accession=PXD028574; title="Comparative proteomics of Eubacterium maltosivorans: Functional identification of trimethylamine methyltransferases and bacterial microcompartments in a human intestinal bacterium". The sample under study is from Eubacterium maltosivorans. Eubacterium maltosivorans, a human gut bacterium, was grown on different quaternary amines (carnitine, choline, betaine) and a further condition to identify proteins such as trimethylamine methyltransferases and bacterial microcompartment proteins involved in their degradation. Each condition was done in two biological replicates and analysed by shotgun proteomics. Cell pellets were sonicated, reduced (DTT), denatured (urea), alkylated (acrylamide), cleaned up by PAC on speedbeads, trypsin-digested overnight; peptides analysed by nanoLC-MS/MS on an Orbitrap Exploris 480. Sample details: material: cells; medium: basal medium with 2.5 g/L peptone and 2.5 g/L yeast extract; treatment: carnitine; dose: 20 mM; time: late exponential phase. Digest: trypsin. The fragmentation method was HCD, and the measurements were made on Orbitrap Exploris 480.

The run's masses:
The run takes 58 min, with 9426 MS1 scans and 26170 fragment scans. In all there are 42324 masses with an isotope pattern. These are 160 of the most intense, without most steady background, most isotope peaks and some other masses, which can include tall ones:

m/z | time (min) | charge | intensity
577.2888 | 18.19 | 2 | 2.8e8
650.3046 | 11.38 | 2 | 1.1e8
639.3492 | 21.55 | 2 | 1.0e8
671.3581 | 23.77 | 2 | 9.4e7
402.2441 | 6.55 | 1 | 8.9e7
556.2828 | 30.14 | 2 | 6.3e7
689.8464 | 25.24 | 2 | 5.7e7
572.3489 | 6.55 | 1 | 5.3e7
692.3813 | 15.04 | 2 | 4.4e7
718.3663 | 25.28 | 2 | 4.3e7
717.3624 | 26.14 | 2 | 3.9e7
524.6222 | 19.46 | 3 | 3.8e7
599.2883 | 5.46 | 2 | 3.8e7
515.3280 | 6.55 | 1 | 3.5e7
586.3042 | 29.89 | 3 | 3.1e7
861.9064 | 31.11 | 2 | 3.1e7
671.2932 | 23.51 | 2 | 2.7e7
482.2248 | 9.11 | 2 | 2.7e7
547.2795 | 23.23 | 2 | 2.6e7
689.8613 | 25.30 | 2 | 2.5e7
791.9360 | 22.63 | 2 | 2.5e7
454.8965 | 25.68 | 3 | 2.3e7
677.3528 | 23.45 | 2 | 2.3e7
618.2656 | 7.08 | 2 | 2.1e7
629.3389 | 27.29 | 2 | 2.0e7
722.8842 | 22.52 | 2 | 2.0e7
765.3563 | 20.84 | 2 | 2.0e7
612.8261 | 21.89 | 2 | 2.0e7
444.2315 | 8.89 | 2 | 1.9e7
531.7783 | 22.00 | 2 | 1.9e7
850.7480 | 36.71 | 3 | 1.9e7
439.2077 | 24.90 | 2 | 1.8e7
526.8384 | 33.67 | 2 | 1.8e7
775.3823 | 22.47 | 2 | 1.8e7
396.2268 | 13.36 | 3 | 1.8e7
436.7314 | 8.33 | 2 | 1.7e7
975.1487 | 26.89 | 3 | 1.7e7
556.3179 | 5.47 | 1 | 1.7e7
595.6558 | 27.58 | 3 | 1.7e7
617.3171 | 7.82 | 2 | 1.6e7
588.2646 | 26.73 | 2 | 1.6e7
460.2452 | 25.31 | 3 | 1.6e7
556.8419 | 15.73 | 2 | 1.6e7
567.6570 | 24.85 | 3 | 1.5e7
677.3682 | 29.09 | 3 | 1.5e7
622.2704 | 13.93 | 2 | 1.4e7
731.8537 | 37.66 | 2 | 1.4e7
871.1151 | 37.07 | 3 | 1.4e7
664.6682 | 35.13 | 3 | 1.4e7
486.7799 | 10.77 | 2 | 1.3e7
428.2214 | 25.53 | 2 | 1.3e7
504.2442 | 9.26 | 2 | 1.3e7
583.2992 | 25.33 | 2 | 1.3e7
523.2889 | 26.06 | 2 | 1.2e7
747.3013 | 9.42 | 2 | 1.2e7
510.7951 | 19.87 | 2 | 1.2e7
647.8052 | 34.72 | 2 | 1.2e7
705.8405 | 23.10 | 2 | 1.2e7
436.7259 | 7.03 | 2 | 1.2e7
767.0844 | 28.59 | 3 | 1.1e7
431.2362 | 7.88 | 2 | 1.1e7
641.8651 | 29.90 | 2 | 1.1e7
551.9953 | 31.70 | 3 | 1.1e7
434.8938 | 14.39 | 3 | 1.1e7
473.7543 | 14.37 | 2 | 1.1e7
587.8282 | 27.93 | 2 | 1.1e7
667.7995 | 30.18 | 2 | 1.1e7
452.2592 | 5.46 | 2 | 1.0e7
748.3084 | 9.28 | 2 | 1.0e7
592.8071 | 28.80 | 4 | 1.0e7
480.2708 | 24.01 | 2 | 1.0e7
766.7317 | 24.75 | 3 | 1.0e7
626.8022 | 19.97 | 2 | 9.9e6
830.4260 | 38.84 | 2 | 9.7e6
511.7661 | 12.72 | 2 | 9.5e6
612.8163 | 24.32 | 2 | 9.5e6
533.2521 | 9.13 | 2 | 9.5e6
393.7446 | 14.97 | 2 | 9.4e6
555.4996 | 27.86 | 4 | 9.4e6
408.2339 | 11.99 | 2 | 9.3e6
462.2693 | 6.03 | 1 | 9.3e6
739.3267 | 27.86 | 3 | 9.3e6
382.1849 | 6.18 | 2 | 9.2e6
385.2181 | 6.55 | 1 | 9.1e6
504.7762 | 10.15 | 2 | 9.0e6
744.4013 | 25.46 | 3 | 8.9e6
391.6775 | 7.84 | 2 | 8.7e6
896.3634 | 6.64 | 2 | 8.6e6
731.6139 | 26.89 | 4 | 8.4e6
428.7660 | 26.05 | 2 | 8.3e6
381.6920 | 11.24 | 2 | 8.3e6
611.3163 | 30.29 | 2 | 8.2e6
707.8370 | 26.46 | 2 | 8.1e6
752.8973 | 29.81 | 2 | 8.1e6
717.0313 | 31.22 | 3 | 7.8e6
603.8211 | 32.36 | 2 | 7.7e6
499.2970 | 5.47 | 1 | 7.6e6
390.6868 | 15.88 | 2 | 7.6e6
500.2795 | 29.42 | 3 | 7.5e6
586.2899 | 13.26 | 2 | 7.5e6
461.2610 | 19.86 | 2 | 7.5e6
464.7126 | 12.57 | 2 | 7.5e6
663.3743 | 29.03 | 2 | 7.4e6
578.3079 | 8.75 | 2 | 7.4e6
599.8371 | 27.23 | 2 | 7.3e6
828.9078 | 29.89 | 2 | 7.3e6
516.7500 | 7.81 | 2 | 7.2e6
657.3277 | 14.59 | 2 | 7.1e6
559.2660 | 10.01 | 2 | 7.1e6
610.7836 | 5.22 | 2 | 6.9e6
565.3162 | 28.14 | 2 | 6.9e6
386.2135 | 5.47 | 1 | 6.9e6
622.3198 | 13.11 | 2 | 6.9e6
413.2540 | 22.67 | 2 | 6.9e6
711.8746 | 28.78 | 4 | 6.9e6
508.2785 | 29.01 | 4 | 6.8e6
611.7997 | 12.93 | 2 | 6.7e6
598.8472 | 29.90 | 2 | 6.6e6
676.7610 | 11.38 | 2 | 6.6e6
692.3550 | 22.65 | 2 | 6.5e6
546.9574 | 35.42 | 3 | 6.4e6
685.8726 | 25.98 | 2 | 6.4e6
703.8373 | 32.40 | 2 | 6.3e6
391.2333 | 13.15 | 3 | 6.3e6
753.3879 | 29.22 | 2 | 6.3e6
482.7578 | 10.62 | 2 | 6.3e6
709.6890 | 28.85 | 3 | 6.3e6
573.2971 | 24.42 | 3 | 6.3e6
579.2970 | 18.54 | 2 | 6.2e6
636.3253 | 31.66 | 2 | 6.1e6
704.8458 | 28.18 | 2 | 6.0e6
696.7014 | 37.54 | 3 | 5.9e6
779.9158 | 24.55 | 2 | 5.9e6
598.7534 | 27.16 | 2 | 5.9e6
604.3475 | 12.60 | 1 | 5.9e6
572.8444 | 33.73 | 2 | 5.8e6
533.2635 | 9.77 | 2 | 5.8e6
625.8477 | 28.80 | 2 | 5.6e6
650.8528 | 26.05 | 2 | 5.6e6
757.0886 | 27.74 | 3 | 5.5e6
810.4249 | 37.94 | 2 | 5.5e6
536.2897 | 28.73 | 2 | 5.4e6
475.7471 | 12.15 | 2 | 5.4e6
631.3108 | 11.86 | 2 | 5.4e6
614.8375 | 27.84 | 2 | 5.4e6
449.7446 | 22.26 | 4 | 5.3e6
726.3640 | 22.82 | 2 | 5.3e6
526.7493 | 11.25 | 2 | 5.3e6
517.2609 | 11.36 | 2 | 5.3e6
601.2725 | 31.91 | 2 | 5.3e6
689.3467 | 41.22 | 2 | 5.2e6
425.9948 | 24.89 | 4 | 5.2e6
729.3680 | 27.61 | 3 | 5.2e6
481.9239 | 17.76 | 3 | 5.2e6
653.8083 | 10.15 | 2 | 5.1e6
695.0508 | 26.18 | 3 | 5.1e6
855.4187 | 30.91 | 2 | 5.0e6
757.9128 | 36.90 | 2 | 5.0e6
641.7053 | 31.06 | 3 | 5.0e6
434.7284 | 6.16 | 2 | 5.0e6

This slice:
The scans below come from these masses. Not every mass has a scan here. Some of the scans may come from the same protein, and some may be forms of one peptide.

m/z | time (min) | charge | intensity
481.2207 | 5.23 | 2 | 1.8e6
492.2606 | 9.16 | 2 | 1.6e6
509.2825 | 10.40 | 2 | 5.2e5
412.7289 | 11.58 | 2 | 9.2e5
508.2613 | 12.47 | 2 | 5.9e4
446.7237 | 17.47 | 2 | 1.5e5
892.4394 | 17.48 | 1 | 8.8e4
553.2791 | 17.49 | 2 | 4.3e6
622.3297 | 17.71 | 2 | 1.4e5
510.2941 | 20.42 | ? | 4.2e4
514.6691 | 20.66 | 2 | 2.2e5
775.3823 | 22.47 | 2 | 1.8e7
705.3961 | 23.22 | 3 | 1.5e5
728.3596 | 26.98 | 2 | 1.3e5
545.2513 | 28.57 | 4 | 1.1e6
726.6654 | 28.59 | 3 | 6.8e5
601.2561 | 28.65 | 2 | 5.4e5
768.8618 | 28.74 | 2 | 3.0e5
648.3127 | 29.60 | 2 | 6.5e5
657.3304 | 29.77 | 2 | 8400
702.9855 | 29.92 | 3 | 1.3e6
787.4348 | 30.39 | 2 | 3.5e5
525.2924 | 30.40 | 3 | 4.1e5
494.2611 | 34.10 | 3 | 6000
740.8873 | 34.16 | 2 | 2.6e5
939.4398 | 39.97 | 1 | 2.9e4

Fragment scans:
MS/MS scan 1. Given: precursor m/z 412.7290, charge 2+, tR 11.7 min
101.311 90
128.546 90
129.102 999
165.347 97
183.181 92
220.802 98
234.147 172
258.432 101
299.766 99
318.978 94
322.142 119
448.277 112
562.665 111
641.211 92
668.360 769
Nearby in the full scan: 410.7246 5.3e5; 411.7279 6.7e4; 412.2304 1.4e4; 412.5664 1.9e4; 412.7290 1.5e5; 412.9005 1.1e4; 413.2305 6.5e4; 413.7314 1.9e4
ID: GVGYTLSK (confidence 0.90)
Protein: Stage 0 sporulation protein A homolog (CPZ25_001670, A0A4P9C3X5)
Fragment ions: 234.15 y2; 448.28 y4; 668.36 y6; 129.10 a2; 322.14 int GYT

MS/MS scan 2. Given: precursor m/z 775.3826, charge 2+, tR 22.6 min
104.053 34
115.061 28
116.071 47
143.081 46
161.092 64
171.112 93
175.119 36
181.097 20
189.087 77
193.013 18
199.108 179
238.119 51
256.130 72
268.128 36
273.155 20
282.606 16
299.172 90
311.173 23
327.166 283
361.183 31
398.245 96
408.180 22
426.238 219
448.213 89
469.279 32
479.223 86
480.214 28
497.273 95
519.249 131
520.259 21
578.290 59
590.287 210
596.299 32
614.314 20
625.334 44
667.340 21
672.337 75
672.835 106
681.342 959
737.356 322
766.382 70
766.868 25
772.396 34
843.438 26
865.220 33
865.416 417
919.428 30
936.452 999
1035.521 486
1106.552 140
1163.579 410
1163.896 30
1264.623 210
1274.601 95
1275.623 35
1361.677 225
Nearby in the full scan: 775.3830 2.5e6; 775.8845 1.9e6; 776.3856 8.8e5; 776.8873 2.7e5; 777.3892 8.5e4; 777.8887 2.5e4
ID: STPTGAVAQFAASGER (confidence 0.99)
Protein: Pyruvate:ferredoxin oxidoreductase (nifJ, A0A4P9C5U9)
Fragment ions: 175.12 y1; 361.18 y3; 448.21 y4; 519.25 y5; 590.29 y6; 737.36 y7; 865.42 y8; 936.45 y9; 1035.52 y10; 1106.55 y11; 1163.58 y12; 1264.62 y13; 1361.68 y14; 681.34 y14++; 189.09 b2; 614.31 b7; 919.43 y9-NH3; 672.34 y14-H2O++; 672.84 y14-NH3++; 268.13 b3-H2O; 596.30 b7-H2O; 667.34 b8-H2O; 161.09 a2; 766.38 precursor-H2O++; 766.87 precursor-NH3++; 143.08 int AA; 171.11 int AV; 181.10 int TP-H2O; 199.11 int TP; 238.12 int PTG-H2O; 256.13 int PTG; 299.17 int VAQ; 327.17 int PTGA; 497.27 int PTGAVA

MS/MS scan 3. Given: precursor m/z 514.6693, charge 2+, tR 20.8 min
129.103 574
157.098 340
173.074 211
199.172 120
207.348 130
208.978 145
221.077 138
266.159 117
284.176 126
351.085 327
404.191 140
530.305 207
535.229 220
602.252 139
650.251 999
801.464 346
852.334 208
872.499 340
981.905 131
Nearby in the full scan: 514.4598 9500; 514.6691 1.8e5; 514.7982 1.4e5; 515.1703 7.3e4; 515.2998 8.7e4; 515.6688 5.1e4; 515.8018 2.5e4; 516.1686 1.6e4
ID: unassigned

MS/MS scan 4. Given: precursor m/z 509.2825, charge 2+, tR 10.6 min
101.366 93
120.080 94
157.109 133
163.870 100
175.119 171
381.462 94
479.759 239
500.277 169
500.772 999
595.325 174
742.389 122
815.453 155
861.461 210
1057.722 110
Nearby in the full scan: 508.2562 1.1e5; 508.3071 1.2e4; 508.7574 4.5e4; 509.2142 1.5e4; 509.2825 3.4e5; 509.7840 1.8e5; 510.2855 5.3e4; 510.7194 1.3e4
ID: RPNQVFTR (confidence 0.98)
Protein: Stage 0 sporulation protein A homolog (CPZ25_001670, A0A4P9C3X5)
Fragment ions: 175.12 y1; 861.46 y7; 595.33 b5; 742.39 b6; 157.11 y1-H2O; 500.28 precursor-H2O++; 500.77 precursor-NH3++; 120.08 immonium F

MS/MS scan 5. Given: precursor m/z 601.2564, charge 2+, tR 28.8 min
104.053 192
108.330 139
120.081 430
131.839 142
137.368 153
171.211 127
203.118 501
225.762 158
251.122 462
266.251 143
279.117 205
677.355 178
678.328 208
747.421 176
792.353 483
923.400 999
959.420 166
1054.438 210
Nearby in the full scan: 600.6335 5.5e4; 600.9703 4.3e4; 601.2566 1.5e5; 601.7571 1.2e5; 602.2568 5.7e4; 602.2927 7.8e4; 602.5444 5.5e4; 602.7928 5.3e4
ID: FMMDEEMLR (confidence 0.90)
Protein: Trimethylamine methyltransferase (CPZ25_014175, A0A2A5TIU4)
Fragment ions: 792.35 y6; 923.40 y7; 1054.44 y8; 279.12 b2; 251.12 a2; 104.05 immonium M; 120.08 immonium F

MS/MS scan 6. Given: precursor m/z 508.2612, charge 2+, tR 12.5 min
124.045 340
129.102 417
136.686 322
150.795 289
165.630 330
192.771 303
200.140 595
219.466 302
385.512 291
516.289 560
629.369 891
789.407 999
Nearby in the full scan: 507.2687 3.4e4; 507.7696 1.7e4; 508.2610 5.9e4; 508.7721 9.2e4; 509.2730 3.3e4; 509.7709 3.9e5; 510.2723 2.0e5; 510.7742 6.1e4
ID: DDGVLINNR (confidence 0.90)
Protein: Diol dehydratase reactivase subunit alpha (CPZ25_010705, A0A4P9CAF4)
Fragment ions: 516.29 y4; 629.37 y5

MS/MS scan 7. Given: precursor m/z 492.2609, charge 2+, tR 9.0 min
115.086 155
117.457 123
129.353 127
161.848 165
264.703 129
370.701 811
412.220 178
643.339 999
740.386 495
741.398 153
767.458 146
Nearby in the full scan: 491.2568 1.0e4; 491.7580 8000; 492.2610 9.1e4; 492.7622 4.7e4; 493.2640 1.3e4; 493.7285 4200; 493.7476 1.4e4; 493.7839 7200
ID: AATPPIEER (confidence 0.90)
Protein: Trimethylamine methyltransferase (CPZ25_014175, A0A2A5TIU4)
Fragment ions: 643.34 y5; 740.39 y6; 370.70 y6++; 412.22 y7-H2O++; 115.09 a2

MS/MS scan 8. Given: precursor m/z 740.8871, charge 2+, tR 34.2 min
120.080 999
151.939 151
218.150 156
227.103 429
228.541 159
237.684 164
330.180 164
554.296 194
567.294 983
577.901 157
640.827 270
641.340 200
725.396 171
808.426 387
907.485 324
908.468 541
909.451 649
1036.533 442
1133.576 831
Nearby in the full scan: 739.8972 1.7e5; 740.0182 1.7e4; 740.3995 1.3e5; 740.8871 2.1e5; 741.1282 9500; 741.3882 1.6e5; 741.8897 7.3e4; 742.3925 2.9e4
ID: LSFPEVADQLYAK (confidence 0.99)
Protein: Pyruvate:ferredoxin oxidoreductase (nifJ, A0A4P9C5U9)
Fragment ions: 218.15 y2; 808.43 y7; 907.49 y8; 1036.53 y9; 1133.58 y10; 567.29 y10++; 640.83 y11++; 330.18 b3-H2O; 227.10 int PE; 120.08 immonium F

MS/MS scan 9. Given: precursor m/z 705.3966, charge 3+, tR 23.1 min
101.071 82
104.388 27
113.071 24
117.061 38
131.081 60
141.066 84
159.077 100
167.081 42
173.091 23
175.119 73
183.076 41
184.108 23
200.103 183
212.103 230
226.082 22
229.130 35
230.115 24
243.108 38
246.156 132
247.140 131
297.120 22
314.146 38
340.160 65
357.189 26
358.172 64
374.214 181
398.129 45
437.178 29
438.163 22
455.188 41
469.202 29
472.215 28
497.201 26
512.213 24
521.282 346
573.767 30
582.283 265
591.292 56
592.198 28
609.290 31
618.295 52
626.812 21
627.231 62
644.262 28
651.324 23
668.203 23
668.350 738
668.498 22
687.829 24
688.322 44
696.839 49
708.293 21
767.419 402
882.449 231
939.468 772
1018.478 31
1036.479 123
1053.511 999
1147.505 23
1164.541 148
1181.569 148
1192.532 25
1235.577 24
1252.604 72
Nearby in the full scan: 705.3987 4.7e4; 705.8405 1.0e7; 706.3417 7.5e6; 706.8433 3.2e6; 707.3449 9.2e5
ID: no peptide assigned
Several fragments fit a peptide of similar m/z: GTAQNGDVFFQAR/2 at m/z 705.84, with 159.08 b2; 175.12 y1; 230.12 b3; 246.16 y2; 358.17 b4; 374.21 y3; 472.22 b5; 521.28 y4; 644.26 b7; 668.35 y5; 767.42 y6; 882.45 y7; 939.47 y8; 1053.51 y9; 1181.57 y10; 1252.60 y11

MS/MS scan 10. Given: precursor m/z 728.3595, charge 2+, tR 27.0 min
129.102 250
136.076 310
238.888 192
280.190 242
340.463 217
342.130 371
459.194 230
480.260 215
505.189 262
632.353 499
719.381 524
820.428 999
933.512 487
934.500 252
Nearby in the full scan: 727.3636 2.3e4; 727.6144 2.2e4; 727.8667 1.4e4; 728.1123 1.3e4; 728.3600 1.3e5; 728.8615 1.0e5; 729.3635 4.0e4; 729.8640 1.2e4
ID: EETYLTSPVFNR (confidence 0.90)
Protein: Trimethylamine methyltransferase (CPZ25_014175, A0A2A5TIU4)
Fragment ions: 632.35 y5; 719.38 y6; 820.43 y7; 933.51 y8; 342.13 b3-H2O; 505.19 b4-H2O; 136.08 immonium Y

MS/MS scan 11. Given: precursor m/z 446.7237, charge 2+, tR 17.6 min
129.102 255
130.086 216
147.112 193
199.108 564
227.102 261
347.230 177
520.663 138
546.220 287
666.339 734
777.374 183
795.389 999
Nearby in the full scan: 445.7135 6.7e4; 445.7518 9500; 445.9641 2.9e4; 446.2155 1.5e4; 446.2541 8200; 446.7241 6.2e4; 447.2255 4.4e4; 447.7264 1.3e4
ID: PEGFDSIK (confidence 0.98)
Protein: Pyruvate:ferredoxin oxidoreductase (nifJ, A0A4P9C5U9)
Fragment ions: 147.11 y1; 347.23 y3; 666.34 y6; 795.39 y7; 227.10 b2; 546.22 b5; 129.10 y1-H2O; 130.09 y1-NH3; 777.37 y7-H2O; 199.11 a2

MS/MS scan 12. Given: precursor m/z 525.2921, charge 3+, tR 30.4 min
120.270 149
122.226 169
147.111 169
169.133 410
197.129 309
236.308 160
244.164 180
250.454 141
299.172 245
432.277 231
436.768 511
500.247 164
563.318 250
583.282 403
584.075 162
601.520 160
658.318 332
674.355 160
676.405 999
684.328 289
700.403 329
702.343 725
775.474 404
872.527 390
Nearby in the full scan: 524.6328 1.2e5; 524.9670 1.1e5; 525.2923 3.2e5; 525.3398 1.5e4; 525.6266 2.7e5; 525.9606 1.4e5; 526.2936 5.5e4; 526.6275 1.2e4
ID: DRDITTPVLMLTAK (confidence 0.99)
Protein: Stage 0 sporulation protein A homolog (CPZ25_001670, A0A4P9C3X5)
Fragment ions: 147.11 y1; 432.28 y4; 563.32 y5; 676.41 y6; 775.47 y7; 872.53 y8; 436.77 y8++; 500.25 b4; 702.34 b6; 583.28 b5-H2O; 684.33 b6-H2O; 169.13 int PV-CO; 197.13 int PV

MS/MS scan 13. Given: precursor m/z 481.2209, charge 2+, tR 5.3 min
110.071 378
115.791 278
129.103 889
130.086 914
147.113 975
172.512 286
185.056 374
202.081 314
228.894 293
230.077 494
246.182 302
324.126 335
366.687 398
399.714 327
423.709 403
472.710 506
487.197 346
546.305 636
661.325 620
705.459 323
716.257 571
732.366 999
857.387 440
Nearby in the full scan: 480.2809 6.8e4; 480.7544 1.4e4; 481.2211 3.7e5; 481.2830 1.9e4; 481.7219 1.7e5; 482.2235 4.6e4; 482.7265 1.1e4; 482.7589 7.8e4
ID: DNADHYVK (confidence 0.99)
Protein: Pyruvate:ferredoxin oxidoreductase (nifJ, A0A4P9C5U9)
Fragment ions: 147.11 y1; 246.18 y2; 546.31 y4; 661.33 y5; 732.37 y6; 366.69 y6++; 423.71 y7++; 230.08 b2; 716.26 b6; 129.10 y1-H2O; 130.09 y1-NH3; 202.08 a2; 472.71 precursor-NH3++; 487.20 int ADHY; 110.07 immonium H

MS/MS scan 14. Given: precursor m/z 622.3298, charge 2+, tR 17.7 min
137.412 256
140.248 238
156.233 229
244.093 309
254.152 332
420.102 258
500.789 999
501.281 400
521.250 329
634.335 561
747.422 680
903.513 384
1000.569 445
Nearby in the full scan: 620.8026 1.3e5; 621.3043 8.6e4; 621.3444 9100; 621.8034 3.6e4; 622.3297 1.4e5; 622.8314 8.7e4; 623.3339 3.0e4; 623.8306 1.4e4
ID: AGDPGVLIASSEK (confidence 0.90)
Protein: UDP-glucose 4-epimerase (galE, A0A4P9C6I2)
Fragment ions: 521.25 y5; 634.34 y6; 747.42 y7; 903.51 y9; 1000.57 y10; 500.79 y10++; 244.09 b3; 254.15 int PGV

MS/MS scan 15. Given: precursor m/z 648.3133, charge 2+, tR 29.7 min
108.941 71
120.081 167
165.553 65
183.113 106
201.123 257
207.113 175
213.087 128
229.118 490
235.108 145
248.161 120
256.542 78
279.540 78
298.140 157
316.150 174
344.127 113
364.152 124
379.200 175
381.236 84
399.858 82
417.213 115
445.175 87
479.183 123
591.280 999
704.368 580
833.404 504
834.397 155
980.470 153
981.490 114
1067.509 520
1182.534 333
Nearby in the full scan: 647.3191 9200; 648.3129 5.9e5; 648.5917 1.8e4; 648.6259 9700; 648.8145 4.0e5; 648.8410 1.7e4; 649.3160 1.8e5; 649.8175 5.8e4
ID: IDSFELPDMTK (confidence 0.99)
Protein: Trimethylamine methyltransferase (CPZ25_014175, A0A2A5TIU4)
Fragment ions: 248.16 y2; 379.20 y3; 591.28 y5; 704.37 y6; 833.40 y7; 417.21 y7++; 980.47 y8; 1067.51 y9; 1182.53 y10; 229.12 b2; 316.15 b3; 298.14 b3-H2O; 201.12 a2; 207.11 int SF-CO; 213.09 int PD; 235.11 int SF; 344.13 int PDM; 364.15 int SFE; 445.18 int PDMT; 120.08 immonium F

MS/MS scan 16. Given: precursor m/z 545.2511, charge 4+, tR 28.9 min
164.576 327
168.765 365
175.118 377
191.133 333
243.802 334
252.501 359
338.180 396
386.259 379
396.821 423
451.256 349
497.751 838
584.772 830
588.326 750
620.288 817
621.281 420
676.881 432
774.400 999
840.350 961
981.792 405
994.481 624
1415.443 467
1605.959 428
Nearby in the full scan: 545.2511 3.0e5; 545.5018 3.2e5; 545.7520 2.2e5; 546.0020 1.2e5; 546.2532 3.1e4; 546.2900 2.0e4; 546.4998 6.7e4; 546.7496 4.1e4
ID: TQSHEADAVAC(pam)GYWHLYR (confidence 0.90)
Protein: Pyruvate:ferredoxin oxidoreductase (nifJ, A0A4P9C5U9)
Fragment ions: 175.12 y1; 338.18 y2; 588.33 y4; 774.40 y5; 994.48 y7; 497.75 y7++; 584.77 y8++; 620.29 y9++; 621.28 y15+++; 840.35 b8

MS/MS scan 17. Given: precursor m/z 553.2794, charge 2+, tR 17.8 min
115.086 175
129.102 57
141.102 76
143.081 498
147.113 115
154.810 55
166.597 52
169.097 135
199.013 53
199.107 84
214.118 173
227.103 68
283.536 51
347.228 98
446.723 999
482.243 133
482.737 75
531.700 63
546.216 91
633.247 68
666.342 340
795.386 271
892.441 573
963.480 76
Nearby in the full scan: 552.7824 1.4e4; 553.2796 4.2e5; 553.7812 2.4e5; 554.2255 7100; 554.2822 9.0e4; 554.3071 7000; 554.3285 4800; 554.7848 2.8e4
Against scan 11, the neutral mass is about 213.11 Da heavier. The two peak together, so the shorter may have broken off the longer in the ion source. Shared peaks include that scan's y1, y3, y6 and y7.
ID: AAAPEGFDSIK (confidence 0.99)
Protein: Pyruvate:ferredoxin oxidoreductase (nifJ, A0A4P9C5U9)
Fragment ions: 147.11 y1; 347.23 y3; 666.34 y6; 795.39 y7; 892.44 y8; 446.72 y8++; 963.48 y9; 482.24 y9++; 143.08 b2; 214.12 b3; 129.10 y1-H2O; 115.09 a2; 141.10 int AP-CO; 169.10 int AP; 199.11 int PE-CO; 227.10 int PE; 546.22 int PEGFD; 633.25 int PEGFDS

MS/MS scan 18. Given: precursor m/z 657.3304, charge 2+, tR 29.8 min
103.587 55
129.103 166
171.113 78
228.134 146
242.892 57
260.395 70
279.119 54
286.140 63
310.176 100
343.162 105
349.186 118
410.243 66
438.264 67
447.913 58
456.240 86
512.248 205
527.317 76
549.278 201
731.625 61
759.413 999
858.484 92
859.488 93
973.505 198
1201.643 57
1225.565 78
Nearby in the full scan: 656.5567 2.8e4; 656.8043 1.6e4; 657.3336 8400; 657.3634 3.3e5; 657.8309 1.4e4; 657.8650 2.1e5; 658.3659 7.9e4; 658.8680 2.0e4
ID: unknown

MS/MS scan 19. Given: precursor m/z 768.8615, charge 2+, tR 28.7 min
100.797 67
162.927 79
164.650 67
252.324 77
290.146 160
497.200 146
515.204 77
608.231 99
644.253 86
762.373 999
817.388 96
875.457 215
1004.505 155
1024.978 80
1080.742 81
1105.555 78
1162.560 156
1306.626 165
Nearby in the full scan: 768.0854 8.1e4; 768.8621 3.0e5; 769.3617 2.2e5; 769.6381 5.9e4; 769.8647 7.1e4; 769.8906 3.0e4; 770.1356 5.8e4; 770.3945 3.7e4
ID: ETGSGTEIPLFDDR (confidence 0.99)
Protein: Hydrolase (CPZ25_008270, A0A4P9C7H4)
Fragment ions: 290.15 y2; 762.37 y6; 875.46 y7; 1004.51 y8; 1105.56 y9; 1162.56 y10; 1306.63 y12; 515.20 b6-H2O; 644.25 b7-H2O

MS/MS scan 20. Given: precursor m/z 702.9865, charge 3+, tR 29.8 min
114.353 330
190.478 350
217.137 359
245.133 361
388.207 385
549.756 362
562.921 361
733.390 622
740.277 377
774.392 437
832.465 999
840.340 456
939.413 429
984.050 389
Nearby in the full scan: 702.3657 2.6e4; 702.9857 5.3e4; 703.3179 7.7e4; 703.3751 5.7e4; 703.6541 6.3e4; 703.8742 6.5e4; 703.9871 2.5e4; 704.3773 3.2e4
ID: TQSHEADAVACGYWHLYR (confidence 0.60)
Protein: Pyruvate:ferredoxin oxidoreductase (nifJ, A0A4P9C5U9), if the peptide is right
Fragment ions: 774.39 y5; 840.34 b8; 939.41 b9

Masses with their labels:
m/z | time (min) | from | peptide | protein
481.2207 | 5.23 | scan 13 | DNADHYVK | nifJ
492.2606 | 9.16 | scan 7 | AATPPIEER | Trimethylamine methyltransferase (A0A2A5TIU4)
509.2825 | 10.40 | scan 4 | RPNQVFTR | Stage 0 sporulation protein A homolog (A0A4P9C3X5)
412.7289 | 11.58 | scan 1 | GVGYTLSK | Stage 0 sporulation protein A homolog (A0A4P9C3X5)
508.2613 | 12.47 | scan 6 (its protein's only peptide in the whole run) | DDGVLINNR | Diol dehydratase reactivase subunit alpha (A0A4P9CAF4) (rests on one peptide)
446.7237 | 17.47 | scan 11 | PEGFDSIK | nifJ
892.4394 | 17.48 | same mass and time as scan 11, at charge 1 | PEGFDSIK | nifJ
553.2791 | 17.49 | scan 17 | AAAPEGFDSIK | nifJ
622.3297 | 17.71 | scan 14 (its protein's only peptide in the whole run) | AGDPGVLIASSEK | galE (rests on one peptide)
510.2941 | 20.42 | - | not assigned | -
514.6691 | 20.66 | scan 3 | not assigned | -
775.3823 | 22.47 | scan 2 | STPTGAVAQFAASGER | nifJ
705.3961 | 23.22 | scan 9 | not assigned | -
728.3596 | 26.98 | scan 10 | EETYLTSPVFNR | Trimethylamine methyltransferase (A0A2A5TIU4)
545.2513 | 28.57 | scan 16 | TQSHEADAVAC(pam)GYWHLYR | nifJ
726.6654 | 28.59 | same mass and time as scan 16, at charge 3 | TQSHEADAVAC(pam)GYWHLYR | nifJ
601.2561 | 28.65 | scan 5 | FMMDEEMLR | Trimethylamine methyltransferase (A0A2A5TIU4)
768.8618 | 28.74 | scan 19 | ETGSGTEIPLFDDR | Hydrolase (A0A4P9C7H4)
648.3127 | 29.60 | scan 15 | IDSFELPDMTK | Trimethylamine methyltransferase (A0A2A5TIU4)
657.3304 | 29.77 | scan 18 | not assigned | -
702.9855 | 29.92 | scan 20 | TQSHEADAVACGYWHLYR (uncertain) | nifJ, if the peptide is right
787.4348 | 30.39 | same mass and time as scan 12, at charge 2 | DRDITTPVLMLTAK | Stage 0 sporulation protein A homolog (A0A4P9C3X5)
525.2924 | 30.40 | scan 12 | DRDITTPVLMLTAK | Stage 0 sporulation protein A homolog (A0A4P9C3X5)
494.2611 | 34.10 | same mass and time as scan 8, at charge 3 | LSFPEVADQLYAK | nifJ
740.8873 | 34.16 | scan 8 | LSFPEVADQLYAK | nifJ
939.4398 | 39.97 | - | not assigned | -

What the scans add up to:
- Scans 1, 4 and 12: 3 peptides of Stage 0 sporulation protein A homolog (CPZ25_001670, A0A4P9C3X5). These scans cover residues 68-81, 165-172 and 214-221 of its 222 residues.
- Scans 2, 8, 11, 13, 16 and 17: 6 peptides of Pyruvate:ferredoxin oxidoreductase (nifJ, A0A4P9C5U9). These scans cover residues 717-727, 953-960, 1010-1025, 1089-1106 and 1146-1158 of its 1178 residues. Scan 20 may belong here too.
- Scans 5, 7, 10 and 15: 4 peptides of Trimethylamine methyltransferase (CPZ25_014175, A0A2A5TIU4). These scans cover residues 371-379, 420-431, 440-448 and 457-467 of its 484 residues.